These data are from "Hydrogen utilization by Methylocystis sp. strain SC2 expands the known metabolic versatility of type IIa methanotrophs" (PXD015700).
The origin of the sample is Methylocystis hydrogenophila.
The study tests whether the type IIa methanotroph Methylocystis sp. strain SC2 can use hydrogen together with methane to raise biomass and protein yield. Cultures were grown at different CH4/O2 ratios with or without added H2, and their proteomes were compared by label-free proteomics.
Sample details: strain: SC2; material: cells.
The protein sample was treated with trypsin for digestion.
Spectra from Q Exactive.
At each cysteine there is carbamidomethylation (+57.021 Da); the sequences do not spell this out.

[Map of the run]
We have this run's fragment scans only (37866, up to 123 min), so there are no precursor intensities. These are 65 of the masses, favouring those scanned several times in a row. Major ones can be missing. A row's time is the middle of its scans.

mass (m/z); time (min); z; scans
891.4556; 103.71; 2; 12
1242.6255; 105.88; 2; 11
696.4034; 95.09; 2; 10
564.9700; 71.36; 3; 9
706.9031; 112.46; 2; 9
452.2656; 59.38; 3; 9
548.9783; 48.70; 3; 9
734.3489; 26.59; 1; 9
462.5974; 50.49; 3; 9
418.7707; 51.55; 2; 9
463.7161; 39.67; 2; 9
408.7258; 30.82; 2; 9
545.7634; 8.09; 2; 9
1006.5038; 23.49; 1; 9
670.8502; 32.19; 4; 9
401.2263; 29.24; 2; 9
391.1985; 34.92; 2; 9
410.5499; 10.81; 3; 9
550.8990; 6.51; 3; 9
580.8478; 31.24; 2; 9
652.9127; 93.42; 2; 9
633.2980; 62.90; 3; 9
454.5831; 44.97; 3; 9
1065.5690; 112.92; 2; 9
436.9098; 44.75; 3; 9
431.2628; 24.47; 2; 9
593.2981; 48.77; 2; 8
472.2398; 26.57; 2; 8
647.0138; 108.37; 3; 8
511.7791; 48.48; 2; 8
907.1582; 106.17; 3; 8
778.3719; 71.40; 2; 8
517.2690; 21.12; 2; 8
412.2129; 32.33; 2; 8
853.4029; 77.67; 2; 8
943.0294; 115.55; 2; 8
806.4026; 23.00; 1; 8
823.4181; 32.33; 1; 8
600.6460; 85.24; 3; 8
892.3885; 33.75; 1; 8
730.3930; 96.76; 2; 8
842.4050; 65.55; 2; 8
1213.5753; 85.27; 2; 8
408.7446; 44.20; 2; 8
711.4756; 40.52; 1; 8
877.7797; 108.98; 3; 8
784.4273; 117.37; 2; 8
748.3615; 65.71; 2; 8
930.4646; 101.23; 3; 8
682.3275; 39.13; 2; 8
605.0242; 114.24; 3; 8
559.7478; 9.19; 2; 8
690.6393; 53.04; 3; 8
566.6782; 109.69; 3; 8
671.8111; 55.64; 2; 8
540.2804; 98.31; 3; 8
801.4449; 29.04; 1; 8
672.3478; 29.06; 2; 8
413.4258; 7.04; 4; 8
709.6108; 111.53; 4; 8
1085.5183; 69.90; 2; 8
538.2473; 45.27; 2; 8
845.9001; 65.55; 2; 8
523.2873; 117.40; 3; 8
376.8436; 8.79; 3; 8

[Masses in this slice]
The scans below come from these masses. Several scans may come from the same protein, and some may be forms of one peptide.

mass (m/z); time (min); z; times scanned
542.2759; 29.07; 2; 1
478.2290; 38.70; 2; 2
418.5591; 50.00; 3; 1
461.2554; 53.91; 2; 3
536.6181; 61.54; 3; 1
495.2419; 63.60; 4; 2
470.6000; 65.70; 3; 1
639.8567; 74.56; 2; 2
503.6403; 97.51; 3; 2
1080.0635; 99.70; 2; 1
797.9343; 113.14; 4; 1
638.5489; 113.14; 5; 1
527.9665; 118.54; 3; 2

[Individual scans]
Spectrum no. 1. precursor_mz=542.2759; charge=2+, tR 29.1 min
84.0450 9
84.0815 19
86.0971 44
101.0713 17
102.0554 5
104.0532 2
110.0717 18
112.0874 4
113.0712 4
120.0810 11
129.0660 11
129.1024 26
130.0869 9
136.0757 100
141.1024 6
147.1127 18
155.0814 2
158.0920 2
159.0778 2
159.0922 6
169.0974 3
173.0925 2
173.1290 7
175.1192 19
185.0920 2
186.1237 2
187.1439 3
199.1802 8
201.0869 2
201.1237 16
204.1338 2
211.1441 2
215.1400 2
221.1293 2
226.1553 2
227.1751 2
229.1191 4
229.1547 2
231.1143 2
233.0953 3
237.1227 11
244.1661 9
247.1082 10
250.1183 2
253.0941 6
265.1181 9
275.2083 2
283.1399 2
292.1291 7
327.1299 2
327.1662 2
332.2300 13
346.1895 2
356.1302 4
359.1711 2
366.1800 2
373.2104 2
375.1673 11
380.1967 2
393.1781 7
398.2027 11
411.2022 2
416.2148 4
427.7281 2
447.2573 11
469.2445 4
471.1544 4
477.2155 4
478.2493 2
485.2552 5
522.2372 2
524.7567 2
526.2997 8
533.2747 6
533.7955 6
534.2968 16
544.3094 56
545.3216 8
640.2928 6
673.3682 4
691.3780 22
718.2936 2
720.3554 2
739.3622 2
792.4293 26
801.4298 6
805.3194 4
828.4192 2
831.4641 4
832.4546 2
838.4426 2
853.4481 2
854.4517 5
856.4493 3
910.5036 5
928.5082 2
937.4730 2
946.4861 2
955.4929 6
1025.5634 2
Assignments:
y1+ +K	147.1127
y2+ +K	275.2083
y3+ +G	332.2300
y4+ +D	447.2573
y5+ +P	544.3094
y6+ +F	691.3780
y6++	346.1895
y7+ +T	792.4293
y8+ +Y	955.4929
y8++	478.2493
b2+ +GA	129.0660
b3+ +Y	292.1291
b4+ +T	393.1781
y1-H2O+	129.1024
y1-NH3+	130.0869
y5-H2O+	526.2997
y6-H2O+	673.3682
y8-H2O+	937.4730
y8-H2O++	469.2445
b4-H2O+	375.1673
b5-H2O+	522.2372
a2+	101.0713
prec-H2O++	533.2747
internal-GK	186.1237
internal-YT-CO	237.1227
internal-YT-H2O	247.1082
internal-YT	265.1181
internal-PDGK	398.2027
immonium K-NH3	84.0815
immonium F	120.0810
immonium Y	136.0757
Rank 1: GAYTFPDGKK (prob. 0.99)

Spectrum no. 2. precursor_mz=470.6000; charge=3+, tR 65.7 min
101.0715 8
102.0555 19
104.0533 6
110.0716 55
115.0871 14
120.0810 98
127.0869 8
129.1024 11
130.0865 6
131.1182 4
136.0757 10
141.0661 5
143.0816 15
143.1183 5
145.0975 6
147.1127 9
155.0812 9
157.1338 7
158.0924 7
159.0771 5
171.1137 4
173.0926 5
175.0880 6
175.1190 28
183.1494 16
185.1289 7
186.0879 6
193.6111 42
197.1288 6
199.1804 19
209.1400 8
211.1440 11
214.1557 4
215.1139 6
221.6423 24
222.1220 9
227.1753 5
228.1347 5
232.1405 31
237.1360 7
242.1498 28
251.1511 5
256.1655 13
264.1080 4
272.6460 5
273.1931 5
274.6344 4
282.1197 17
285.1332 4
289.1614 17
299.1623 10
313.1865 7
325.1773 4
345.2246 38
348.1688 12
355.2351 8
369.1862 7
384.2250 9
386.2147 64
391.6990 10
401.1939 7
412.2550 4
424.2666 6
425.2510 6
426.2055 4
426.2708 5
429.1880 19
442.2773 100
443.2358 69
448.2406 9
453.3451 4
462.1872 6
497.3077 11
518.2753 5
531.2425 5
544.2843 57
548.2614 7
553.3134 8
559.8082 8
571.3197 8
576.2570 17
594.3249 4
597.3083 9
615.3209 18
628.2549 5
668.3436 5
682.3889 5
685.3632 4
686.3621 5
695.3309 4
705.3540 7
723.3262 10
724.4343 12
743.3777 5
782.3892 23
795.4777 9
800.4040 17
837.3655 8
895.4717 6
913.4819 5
Assignments:
y1+ +R	175.1190
y2+ +G	232.1405
y3+ +G	289.1614
y4+ +P	386.2147
y4++	193.6111
y5+ +G	443.2358
y5++	222.1220
y6+ +T	544.2843
y6++	272.6460
y7+ +A	615.3209
y8+ +A	686.3621
y9+ +G	743.3777
y10+ +G	800.4040
y11+ +L	913.4819
b2+ +AA	143.0816
b3+ +L	256.1655
b4+ +Q	384.2250
b5+ +L	497.3077
b8+ +LGG	724.4343
b9+ +A	795.4777
y1-NH3+	158.0924
y2-NH3+	215.1139
y4-NH3+	369.1862
y5-NH3+	426.2055
y7-H2O+	597.3083
y7-H2O++	299.1623
y8-H2O+	668.3436
y10-H2O+	782.3892
y10-H2O++	391.6990
y11-H2O+	895.4717
y11-H2O++	448.2406
a2+	115.0871
internal-GP-CO	127.0869
internal-TG-H2O	141.0661
internal-LG-CO	143.1183
internal-AT-CO	145.0975
internal-GP	155.0812
internal-AL-CO	157.1338
internal-TG	159.0771
internal-LG	171.1137
internal-AT	173.0926
internal-AL	185.1289
internal-GGA	186.0879
internal-LL-CO	199.1804
internal-LQ-CO	214.1557
internal-LL	227.1753
internal-LGG	228.1347
internal-LQ	242.1498
internal-ALQ	313.1865
internal-LQL	355.2351
internal-QLLG	412.2550
internal-ALQL	426.2708
immonium Q	101.0715
Rank 1: AALQLLGGAATGPGGR (prob. 0.99)
Likely also present: SGHFFFNEPIGR/3 at m/z 469.90, with b3+ 282.1197, y3+ 345.2246, b4+ 429.1880, y4+ 442.2773, y5+ 571.3197, b5+ 576.2570, y6+ 685.3632, b6+ 723.3262, b7+ 837.3655

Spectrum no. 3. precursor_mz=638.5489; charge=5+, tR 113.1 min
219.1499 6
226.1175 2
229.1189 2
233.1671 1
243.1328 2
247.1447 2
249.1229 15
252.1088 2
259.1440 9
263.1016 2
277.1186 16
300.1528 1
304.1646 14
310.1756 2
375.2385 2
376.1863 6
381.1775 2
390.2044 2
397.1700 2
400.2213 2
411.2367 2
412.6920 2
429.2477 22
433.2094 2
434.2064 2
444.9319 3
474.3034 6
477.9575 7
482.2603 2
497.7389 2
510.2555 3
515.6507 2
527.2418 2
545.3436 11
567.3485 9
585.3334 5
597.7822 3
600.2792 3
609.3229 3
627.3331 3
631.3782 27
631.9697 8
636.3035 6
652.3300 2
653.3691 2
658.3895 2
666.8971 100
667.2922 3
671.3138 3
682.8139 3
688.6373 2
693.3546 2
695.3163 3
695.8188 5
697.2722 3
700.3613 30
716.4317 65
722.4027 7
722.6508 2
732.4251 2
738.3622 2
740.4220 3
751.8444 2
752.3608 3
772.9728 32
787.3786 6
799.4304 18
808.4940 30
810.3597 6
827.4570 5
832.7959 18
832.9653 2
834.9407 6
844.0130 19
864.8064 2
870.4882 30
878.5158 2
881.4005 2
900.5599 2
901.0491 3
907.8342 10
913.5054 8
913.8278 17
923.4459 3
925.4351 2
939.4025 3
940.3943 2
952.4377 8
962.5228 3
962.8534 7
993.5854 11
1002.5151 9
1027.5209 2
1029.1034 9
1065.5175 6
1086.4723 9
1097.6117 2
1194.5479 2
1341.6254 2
Assignments:
y3+ +VTR	375.2385
y4+ +V	474.3034
y5+ +A	545.3436
y8+ +PHV	878.5158
y10++ +VR	567.3485
y11++ +Q	631.3782
y12++ +A	666.8971
y12+++	444.9319
y13++ +V	716.4317
y13+++	477.9575
y14++ +L	772.9728
y14+++	515.6507
y15++ +A	808.4940
y16++ +A	844.0130
y17++ +I	900.5599
y19++ +GE	993.5854
y20++ +A	1029.1034
y24+++	832.7959
y25+++ +L	870.4882
y26+++ +E	913.5054
y27+++ +F	962.5228
b3+ +FGV	304.1646
b6+ +FEL	693.3546
b13++	695.3163
b15++ +IA	787.3786
y2-NH3+	259.1440
y12-NH3++	658.3895
internal-VF-CO	219.1499
internal-EL	243.1328
internal-VF	247.1447
internal-FE-CO	249.1229
internal-NH	252.1088
internal-FE	277.1186
internal-VFE	376.1863
internal-FEL	390.2044
internal-GVFE	433.2094
y27+++ isotope	962.8534
Rank 1: FGVFELGMNHAGEIAALVAQVRPHVAVVTR (prob. 0.99)

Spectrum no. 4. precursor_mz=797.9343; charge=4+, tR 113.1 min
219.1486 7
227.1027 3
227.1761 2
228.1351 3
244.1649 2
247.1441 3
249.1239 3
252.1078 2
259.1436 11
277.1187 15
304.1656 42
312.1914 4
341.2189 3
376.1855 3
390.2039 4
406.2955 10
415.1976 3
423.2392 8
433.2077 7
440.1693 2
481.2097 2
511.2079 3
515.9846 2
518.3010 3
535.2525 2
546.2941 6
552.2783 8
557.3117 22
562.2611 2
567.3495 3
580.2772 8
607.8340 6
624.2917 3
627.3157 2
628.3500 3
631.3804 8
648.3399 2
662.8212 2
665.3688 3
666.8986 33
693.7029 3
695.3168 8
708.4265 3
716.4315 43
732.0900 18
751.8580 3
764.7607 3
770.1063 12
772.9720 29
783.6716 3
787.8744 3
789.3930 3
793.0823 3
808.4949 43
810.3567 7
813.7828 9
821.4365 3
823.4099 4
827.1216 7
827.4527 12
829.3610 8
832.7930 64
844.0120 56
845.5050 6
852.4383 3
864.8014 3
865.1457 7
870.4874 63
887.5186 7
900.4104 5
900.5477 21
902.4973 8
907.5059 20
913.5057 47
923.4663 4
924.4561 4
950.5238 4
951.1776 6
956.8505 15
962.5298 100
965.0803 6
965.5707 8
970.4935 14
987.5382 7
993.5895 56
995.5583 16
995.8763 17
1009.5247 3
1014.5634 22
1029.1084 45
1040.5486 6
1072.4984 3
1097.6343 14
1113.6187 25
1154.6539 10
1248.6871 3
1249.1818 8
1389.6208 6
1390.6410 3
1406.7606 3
Same neutral mass as scan 3, in a different charge state and at about the same time. Recurring here: that scan's y16++, y17++, y19++, y20++, y24+++, y25+++, y26+++ and y27+++.
Assignments:
y10++	567.3495
y11++ +Q	631.3804
y12++ +A	666.8986
y13++ +V	716.4315
y14++ +L	772.9720
y15++ +A	808.4949
y16++ +A	844.0120
y17++ +I	900.5477
y18++ +E	965.0803
y19++ +G	993.5895
y20++ +A	1029.1084
y21++ +H	1097.6343
y21+++	732.0900
y22++ +N	1154.6539
y22+++	770.1063
y23+++ +M	813.7828
y24++ +G	1248.6871
y24+++	832.7930
y25+++ +L	870.4874
y26+++ +E	913.5057
y27+++ +F	962.5298
y28+++ +V	995.5583
y29+++ +G	1014.5634
b3+ +FGV	304.1656
b5+ +FE	580.2772
b13+	1389.6208
b13++	695.3168
b14++ +I	751.8580
y2-NH3+	259.1436
b5-H2O+	562.2611
a5+	552.2783
internal-VF-CO	219.1486
internal-QV	228.1351
internal-VF	247.1441
internal-FE-CO	249.1239
internal-NH	252.1078
internal-FE	277.1187
internal-VFE	376.1855
internal-FEL	390.2039
internal-GVFE	433.2077
internal-GMNH	440.1693
y24++ isotope	1249.1818
Rank 1: FGVFELGMNHAGEIAALVAQVRPHVAVVTR (prob. 0.99)

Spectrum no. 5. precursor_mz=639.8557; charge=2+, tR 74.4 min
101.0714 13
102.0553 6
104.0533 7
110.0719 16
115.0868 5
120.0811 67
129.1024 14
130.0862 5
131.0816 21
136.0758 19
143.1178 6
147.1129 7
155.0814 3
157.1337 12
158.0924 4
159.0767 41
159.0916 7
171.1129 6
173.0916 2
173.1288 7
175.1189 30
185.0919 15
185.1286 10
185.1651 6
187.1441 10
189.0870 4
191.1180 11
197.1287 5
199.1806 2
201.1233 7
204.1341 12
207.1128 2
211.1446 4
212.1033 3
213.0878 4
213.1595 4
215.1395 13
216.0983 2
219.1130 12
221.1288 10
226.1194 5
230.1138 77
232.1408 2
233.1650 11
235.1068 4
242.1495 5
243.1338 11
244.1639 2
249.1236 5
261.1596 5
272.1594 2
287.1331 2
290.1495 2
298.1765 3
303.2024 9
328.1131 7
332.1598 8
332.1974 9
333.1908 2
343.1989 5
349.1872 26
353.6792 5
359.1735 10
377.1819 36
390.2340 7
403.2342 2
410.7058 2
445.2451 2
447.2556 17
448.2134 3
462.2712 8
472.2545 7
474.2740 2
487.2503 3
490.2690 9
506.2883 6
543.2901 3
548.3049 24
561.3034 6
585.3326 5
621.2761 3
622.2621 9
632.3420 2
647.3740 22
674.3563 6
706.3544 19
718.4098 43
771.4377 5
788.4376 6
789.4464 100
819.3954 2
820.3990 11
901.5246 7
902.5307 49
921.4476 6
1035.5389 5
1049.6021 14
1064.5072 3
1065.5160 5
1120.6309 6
Assignments:
y1+ +K	147.1129
y2+ +G	204.1341
y3+ +V	303.2024
y4+ +S	390.2340
y5+ +G	447.2556
y6+ +T	548.3049
y7+ +V	647.3740
y8+ +A	718.4098
y9+ +A	789.4464
y10+ +I	902.5307
y11+ +F	1049.6021
y12+ +A	1120.6309
b2+ +SA	159.0767
b3+ +A	230.1138
b4+ +F	377.1819
b5+ +I	490.2690
b6+ +A	561.3034
b7+ +A	632.3420
y1-H2O+	129.1024
y1-NH3+	130.0862
y9-H2O+	771.4377
b3-H2O+	212.1033
b4-H2O+	359.1735
b5-H2O+	472.2545
b6-H2O+	543.2901
a2+	131.0816
a4+	349.1872
a5+	462.2712
internal-AV-CO	143.1178
internal-IA-CO	157.1337
internal-AV	171.1129
internal-VT-CO	173.1288
internal-IA	185.1286
internal-AF-CO	191.1180
internal-VT	201.1233
internal-AF	219.1130
internal-FI-CO	233.1650
internal-AAV	242.1495
internal-FI	261.1596
internal-AVT	272.1594
internal-AAF	290.1495
internal-AFI	332.1974
internal-AAVT	343.1989
internal-AAFI	403.2342
immonium F	120.0811
Rank 1: SAAFIAAVTGSVGK (prob. 0.99)

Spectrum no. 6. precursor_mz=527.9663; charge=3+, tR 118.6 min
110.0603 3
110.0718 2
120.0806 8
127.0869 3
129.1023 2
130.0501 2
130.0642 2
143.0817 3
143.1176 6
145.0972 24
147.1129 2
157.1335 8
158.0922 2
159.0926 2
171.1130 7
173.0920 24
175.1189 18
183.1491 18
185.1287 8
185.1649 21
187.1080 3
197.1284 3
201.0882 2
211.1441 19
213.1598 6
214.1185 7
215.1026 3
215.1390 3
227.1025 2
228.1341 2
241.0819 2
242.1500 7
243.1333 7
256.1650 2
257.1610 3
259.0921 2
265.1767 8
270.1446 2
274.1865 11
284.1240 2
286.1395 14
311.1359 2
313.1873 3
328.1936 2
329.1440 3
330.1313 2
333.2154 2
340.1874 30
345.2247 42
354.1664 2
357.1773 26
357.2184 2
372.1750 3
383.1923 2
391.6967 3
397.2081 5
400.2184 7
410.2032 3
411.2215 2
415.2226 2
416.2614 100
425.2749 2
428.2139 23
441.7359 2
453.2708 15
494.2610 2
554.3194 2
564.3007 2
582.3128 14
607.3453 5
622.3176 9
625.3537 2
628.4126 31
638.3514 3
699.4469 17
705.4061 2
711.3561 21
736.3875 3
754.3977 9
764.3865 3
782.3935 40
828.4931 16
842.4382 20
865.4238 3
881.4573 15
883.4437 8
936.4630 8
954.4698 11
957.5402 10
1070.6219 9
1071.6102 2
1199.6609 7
Assignments:
y1+ +R	175.1189
y2+ +V	274.1865
y3+ +A	345.2247
y4+ +A	416.2614
y5++ +L	265.1767
y6+ +V	628.4126
y7+ +A	699.4469
y8+ +E	828.4931
y9+ +E	957.5402
y10+ +L	1070.6219
y11+ +E	1199.6609
y13++ +PL	705.4061
b2+ +AT	173.0920
b3+ +P	270.1446
b6+ +LEL	625.3537
b7+ +E	754.3977
b8+ +E	883.4437
b9+ +A	954.4698
y1-NH3+	158.0922
y2-NH3+	257.1610
y3-NH3+	328.1936
b5-H2O+	494.2610
b6-H2O+	607.3453
b7-H2O+	736.3875
b8-H2O+	865.4238
b9-H2O+	936.4630
a2+	145.0972
a3+	242.1500
internal-AA	143.0817
internal-AV-CO	143.1176
internal-LA-CO	157.1335
internal-AV	171.1130
internal-PL-CO	183.1491
internal-LA	185.1287
internal-VL-CO	185.1649
internal-EA	201.0882
internal-PL	211.1441
internal-VL	213.1598
internal-LE-CO	215.1390
internal-EE-H2O	241.0819
internal-LE	243.1333
internal-LAA	256.1650
internal-EE	259.0921
internal-EEA	330.1313
internal-PLE	340.1874
internal-ELE-H2O	354.1664
internal-ELE	372.1750
internal-PLEL	453.2708
internal-PLELE	582.3128
internal-PLELEE	711.3561
Rank 1: ATPLELEEAVLAAVR (prob. 0.99)

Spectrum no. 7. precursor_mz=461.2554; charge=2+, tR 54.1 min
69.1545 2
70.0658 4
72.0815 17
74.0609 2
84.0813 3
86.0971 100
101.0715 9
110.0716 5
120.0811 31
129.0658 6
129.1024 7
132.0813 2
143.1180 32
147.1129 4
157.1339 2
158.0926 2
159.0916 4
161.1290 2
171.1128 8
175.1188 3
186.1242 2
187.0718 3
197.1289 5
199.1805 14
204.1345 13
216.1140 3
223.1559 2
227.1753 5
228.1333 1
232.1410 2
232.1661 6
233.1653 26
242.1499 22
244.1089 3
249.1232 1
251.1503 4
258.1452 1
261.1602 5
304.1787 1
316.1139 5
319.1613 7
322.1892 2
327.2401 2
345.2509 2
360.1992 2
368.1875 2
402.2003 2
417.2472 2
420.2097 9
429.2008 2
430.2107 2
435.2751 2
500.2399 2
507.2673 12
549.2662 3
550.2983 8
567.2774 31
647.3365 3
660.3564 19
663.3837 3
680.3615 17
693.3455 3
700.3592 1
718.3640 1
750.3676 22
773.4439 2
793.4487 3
Assignments:
y1+ +K	147.1129
y2+ +G	204.1345
y3+ +D	319.1613
y4+ +T	420.2097
y5+ +F	567.2774
y6+ +I	680.3615
y7+ +L	793.4487
b2+ +GA	129.0658
b3+ +L	242.1499
y1-H2O+	129.1024
y2-H2O+	186.1242
y4-H2O+	402.2003
y5-H2O+	549.2662
a2+	101.0715
internal-LI-CO	199.1805
internal-LI	227.1753
internal-IF-CO	233.1653
internal-FT	249.1232
internal-IF	261.1602
immonium T	74.0609
immonium K-NH3	84.0813
immonium L/I	86.0971
immonium F	120.0811
Rank 1: GALIFTDGK (prob. 0.99)

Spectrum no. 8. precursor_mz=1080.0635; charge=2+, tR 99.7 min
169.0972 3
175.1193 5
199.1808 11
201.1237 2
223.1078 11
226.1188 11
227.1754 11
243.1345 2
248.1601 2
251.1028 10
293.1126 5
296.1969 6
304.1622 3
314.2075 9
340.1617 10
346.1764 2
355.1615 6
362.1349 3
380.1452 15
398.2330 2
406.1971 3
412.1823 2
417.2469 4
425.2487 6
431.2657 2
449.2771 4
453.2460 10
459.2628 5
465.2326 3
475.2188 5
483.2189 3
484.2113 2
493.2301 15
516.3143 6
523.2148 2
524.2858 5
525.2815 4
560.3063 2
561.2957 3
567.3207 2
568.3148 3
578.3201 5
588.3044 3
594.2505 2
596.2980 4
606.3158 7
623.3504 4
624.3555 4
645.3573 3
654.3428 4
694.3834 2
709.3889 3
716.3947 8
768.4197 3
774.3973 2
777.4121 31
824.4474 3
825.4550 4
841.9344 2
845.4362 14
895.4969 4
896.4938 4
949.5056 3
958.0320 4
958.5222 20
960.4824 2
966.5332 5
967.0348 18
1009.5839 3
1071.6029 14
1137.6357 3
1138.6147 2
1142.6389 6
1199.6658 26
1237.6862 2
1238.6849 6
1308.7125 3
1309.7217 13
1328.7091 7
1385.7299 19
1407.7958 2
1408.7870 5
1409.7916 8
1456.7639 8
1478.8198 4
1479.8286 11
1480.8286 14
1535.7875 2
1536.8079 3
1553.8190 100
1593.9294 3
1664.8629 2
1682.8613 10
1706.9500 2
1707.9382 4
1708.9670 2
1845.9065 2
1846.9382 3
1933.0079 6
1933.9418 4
Assignments:
y1+ +R	175.1193
y2+ +E	304.1622
y3+ +L	417.2469
y8+	958.5222
y9+ +L	1071.6029
y10+ +A	1142.6389
y11+ +G	1199.6658
y12+ +E	1328.7091
y13+ +G	1385.7299
y14+ +A	1456.7639
y15+ +P	1553.8190
y15++	777.4121
y16+ +E	1682.8613
y16++	841.9344
b2+ +LL	227.1754
b3+ +S	314.2075
b5+ +YE	606.3158
b7+ +PA	774.3973
y16-H2O+	1664.8629
b3-H2O+	296.1969
b4-H2O+	459.2628
b5-H2O+	588.3044
a2+	199.1808
a5+	578.3201
internal-PA	169.0972
internal-LS	201.1237
internal-SY-CO	223.1078
internal-PAG	226.1188
internal-EI	243.1345
internal-SY	251.1028
internal-YE	293.1126
internal-EPAG	355.1615
internal-SYE-H2O	362.1349
internal-SYE	380.1452
internal-PAGEG	412.1823
internal-PAGEGA	483.2189
internal-LSYE	493.2301
Rank 1: LLSYEPAGEGALVEAEILER (prob. 0.99)

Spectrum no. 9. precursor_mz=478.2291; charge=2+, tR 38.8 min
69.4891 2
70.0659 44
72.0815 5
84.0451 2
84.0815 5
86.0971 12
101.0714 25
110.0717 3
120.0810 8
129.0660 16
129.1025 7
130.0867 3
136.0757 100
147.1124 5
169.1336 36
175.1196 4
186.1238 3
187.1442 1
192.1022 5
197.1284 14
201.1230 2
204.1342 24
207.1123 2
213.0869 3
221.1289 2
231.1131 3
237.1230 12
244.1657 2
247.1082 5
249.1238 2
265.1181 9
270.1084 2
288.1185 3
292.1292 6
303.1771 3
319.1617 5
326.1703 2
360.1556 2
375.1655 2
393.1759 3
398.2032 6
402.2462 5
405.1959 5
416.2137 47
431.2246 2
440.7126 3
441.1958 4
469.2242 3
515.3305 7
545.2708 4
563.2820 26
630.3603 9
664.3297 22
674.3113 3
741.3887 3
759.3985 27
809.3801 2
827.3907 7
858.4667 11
Compared with scan 1, the neutral mass is about 128.09 Da lighter. The peaks in common include scan 1's b2+, b3+, b4+ and y1+. Moved by the same mass: that scan's y3+ to 204.1342 (y2+ here), y4+ to 319.1617 (y3+ here), y5+ to 416.2137 (y4+ here), y6+ to 563.2820 (y5+ here), y7+ to 664.3297 (y6+ here).
Assignments:
y1+ +K	147.1124
y2+ +G	204.1342
y3+ +D	319.1617
y4+ +P	416.2137
y5+ +F	563.2820
y6+ +T	664.3297
y7+ +Y	827.3907
b2+ +GA	129.0660
b3+ +Y	292.1292
b4+ +T	393.1759
y1-H2O+	129.1025
y1-NH3+	130.0867
y2-H2O+	186.1238
y4-H2O+	398.2032
y5-H2O+	545.2708
y7-H2O+	809.3801
y7-H2O++	405.1959
y8-H2O++	440.7126
b4-H2O+	375.1655
a2+	101.0714
prec-H2O++	469.2242
internal-PD	213.0869
internal-TF-CO	221.1289
internal-TF-H2O	231.1131
internal-YT-CO	237.1230
internal-YT-H2O	247.1082
internal-TF	249.1238
internal-YT	265.1181
internal-PDG	270.1084
internal-FPD	360.1556
immonium P	70.0659
immonium K-NH3	84.0815
immonium F	120.0810
immonium Y	136.0757
Rank 1: GAYTFPDGK (prob. 0.99)

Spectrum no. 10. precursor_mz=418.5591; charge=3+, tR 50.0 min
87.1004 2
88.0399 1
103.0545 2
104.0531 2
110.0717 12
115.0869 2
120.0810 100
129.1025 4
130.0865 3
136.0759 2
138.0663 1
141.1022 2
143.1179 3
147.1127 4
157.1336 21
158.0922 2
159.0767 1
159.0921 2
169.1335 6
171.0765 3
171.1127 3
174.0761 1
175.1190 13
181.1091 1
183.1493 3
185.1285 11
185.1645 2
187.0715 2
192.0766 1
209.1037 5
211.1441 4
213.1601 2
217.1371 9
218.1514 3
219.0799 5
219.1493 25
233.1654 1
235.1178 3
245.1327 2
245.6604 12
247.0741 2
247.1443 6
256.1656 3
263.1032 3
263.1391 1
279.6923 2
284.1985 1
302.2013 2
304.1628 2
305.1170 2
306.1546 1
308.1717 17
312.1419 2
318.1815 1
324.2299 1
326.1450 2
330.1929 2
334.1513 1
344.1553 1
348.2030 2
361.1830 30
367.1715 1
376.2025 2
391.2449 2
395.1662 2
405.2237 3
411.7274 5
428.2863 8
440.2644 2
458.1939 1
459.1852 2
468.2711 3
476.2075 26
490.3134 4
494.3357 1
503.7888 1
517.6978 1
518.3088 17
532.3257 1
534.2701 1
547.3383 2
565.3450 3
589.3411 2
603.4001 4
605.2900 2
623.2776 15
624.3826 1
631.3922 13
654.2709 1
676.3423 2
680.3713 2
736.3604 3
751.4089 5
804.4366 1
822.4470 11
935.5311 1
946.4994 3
Assignments:
y1+ +R	175.1190
y2+ +E	304.1628
y3+ +G	361.1830
y4+ +D	476.2075
y5+ +F	623.2776
y5++	312.1419
y6+ +L	736.3604
y8+ +PL	946.4994
b2+ +VA	171.1127
b3+ +H	308.1717
b4+ +P	405.2237
b5+ +L	518.3088
b6+ +L	631.3922
y1-NH3+	158.0922
y3-NH3+	344.1553
y4-H2O+	458.1939
y4-NH3+	459.1852
a2+	143.1179
a5+	490.3134
a6+	603.4001
internal-GE-CO	159.0767
internal-AH-CO	181.1091
internal-PL-CO	183.1493
internal-GE	187.0715
internal-AH	209.1037
internal-PL	211.1441
internal-HP	235.1178
internal-FD	263.1032
internal-AHP	306.1546
internal-PLL	324.2299
internal-HPL	348.2030
immonium D	88.0399
immonium H	110.0717
immonium F	120.0810
Rank 1: VAHPLLFDGER (prob. 0.99)
Likely also present: FVALAADHPLAK/3 at m/z 418.24, with y1+ 147.1127, y2+ 218.1514, b2+ 247.1443, b3+ 318.1815, y4+ 428.2863, y5+ 565.3450, y6+ 680.3713, y7+ 751.4089, y8+ 822.4470, y9+ 935.5311

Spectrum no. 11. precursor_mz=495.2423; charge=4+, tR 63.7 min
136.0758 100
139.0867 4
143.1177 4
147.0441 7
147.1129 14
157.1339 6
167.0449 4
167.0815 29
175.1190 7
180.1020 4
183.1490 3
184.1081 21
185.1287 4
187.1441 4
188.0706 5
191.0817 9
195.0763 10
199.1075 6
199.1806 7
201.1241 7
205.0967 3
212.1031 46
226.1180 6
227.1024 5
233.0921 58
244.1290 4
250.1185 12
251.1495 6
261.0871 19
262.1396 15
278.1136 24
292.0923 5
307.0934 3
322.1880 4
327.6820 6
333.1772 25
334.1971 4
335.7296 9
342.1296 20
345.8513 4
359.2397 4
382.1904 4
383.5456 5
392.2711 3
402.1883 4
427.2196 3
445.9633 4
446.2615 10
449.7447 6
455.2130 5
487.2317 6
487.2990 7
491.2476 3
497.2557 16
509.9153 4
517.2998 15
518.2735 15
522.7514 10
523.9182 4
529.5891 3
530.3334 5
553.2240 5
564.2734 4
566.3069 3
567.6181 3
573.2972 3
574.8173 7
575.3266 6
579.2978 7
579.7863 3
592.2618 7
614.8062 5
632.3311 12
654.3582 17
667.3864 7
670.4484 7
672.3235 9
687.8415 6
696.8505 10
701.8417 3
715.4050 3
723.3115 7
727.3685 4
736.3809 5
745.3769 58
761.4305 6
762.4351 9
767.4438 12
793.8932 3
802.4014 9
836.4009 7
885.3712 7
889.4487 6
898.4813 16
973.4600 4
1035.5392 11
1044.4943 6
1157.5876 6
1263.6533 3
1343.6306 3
Assignments: -
Rank 1: unidentified

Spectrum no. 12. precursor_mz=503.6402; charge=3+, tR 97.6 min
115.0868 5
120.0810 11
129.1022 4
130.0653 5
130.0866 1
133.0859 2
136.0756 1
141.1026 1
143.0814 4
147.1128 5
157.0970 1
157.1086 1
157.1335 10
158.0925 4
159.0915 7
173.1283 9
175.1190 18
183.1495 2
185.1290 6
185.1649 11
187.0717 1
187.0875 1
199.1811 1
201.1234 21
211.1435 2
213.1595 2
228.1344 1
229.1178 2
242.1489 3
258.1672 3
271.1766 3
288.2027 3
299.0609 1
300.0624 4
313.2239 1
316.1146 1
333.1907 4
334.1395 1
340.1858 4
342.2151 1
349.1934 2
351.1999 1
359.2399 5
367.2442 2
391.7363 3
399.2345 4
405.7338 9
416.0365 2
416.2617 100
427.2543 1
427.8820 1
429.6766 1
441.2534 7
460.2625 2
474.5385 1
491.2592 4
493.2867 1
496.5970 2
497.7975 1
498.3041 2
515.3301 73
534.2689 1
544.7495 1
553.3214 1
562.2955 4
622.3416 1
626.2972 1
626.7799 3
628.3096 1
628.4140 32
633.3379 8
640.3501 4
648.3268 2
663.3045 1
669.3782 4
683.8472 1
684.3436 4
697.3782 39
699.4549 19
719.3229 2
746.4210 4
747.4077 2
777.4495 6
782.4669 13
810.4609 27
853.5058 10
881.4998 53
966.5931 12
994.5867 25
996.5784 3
Assignments:
y1+ +R	175.1190
y2+ +L	288.2027
y3+ +A	359.2399
y4+ +G	416.2617
y5+ +V	515.3301
y5++	258.1672
y6+ +L	628.4140
y7+ +A	699.4549
b3+ +RPL	367.2442
b4+ +W	553.3214
b5+ +S	640.3501
b6+ +G	697.3782
b6++	349.1934
b7+ +L	810.4609
b7++	405.7338
b8+ +A	881.4998
b8++	441.2534
b9+ +L	994.5867
b9++	497.7975
y1-H2O+	157.1086
y1-NH3+	158.0925
y2-NH3+	271.1766
y3-NH3+	342.2151
y4-NH3+	399.2345
y5-NH3+	498.3041
b5-H2O+	622.3416
b6-H2O++	340.1858
a7+	782.4669
a8+	853.5058
a9+	966.5931
internal-VG-CO	129.1022
internal-VG	157.0970
internal-LA-CO	157.1335
internal-PL-CO	183.1495
internal-LA	185.1290
internal-LV-CO	185.1649
internal-PL	211.1435
internal-LV	213.1595
internal-VGA	228.1344
internal-GLA	242.1489
immonium W	159.0915
Rank 1: RPLWSGLALVGALR (prob. 0.99)

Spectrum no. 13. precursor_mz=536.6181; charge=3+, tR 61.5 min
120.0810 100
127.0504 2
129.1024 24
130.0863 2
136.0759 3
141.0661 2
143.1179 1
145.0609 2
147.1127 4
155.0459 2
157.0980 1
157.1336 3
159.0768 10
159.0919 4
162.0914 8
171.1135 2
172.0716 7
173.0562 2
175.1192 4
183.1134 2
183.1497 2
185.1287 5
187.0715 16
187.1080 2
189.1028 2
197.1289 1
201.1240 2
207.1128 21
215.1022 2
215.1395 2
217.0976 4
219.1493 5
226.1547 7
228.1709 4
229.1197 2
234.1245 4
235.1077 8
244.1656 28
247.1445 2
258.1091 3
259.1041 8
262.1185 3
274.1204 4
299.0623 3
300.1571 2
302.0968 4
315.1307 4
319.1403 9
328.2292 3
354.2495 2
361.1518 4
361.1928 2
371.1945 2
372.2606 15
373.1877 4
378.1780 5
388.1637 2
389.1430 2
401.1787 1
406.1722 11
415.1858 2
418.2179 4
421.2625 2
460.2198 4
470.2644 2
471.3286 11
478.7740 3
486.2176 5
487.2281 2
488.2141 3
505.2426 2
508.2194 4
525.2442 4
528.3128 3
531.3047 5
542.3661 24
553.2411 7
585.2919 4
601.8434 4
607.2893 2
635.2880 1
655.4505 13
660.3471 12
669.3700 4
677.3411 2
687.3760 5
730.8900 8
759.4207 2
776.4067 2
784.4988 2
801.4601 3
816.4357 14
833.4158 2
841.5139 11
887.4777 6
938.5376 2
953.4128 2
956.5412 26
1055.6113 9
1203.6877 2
Assignments:
y1+ +K	147.1127
y2+ +P	244.1656
y3+ +K	372.2606
y4+ +V	471.3286
y5+ +A	542.3661
y6+ +L	655.4505
y6++	328.2292
y7+ +E	784.4988
y8+ +G	841.5139
y8++	421.2625
y9+ +D	956.5412
y9++	478.7740
y10+ +V	1055.6113
y10++	528.3128
y11++ +F	601.8434
y13++ +GN	687.3760
y14++ +S	730.8900
b2+ +FS	235.1077
b4+ +GN	406.1722
b5+ +F	553.2411
y1-H2O+	129.1024
y1-NH3+	130.0863
y2-H2O+	226.1547
y3-H2O+	354.2495
y9-H2O+	938.5376
y9-NH3++	470.2644
b2-H2O+	217.0976
b3-H2O+	274.1204
b4-H2O+	388.1637
b4-NH3+	389.1430
b6-NH3+	635.2880
a2+	207.1128
a4+	378.1780
a5+	525.2442
internal-SG-H2O	127.0504
internal-AV-CO	143.1179
internal-SG	145.0609
internal-LA-CO	157.1336
internal-GE-CO	159.0768
internal-AV	171.1135
internal-GN	172.0716
internal-DG	173.0562
internal-LA	185.1287
internal-GE	187.0715
internal-VD-CO	187.1080
internal-VD	215.1022
internal-FV-CO	219.1493
internal-VK	228.1709
internal-NF-CO	234.1245
internal-FV	247.1445
internal-SGN	259.1041
internal-NF	262.1185
internal-GEL	300.1571
internal-DGE	302.0968
internal-GNF	319.1403
internal-GELA	371.1945
internal-DGEL	415.1858
immonium F	120.0810
Rank 1: FSGNFVDGELAVKPK (prob. 0.99)

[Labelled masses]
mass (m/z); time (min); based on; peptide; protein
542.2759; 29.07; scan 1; GAYTFPDGKK; MORN motif containing protein (A0ABX6EIX1)
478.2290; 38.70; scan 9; GAYTFPDGK; MORN motif containing protein (A0ABX6EIX1)
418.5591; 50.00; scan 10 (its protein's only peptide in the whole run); VAHPLLFDGER; Patatin-like phospholipase family protein (A0ABX6EI17) (rests on one peptide)
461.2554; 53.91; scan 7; GALIFTDGK; MORN motif containing protein (A0ABX6EIX1)
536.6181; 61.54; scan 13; FSGNFVDGELAVKPK; MORN motif containing protein (A0ABX6EIX1)
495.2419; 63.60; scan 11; unknown; -
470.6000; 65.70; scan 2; AALQLLGGAATGPGGR; murF
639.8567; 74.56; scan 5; SAAFIAAVTGSVGK; murF
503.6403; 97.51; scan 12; RPLWSGLALVGALR; murF
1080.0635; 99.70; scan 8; LLSYEPAGEGALVEAEILER; a variant or close relative of murF
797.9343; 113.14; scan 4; FGVFELGMNHAGEIAALVAQVRPHVAVVTR; murF
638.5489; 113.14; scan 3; FGVFELGMNHAGEIAALVAQVRPHVAVVTR; murF
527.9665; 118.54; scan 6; ATPLELEEAVLAAVR; murF

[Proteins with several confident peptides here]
- Scans 1, 7, 9 and 13: 4 peptides of MORN motif containing protein (F7D13_11560, A0ABX6EIX1, Methylocystis rosea). These scans cover residues 70-78, 149-163 and 264-273 of its 332 residues.
- Scans 2, 3, 4, 5, 6, 8 and 12: 6 peptides of UDP-N-acetylmuramoyl-tripeptide--D-alanyl-D-alanine ligase (murF, A0A3G8M6W2, Methylocystis rosea) or of its close relatives.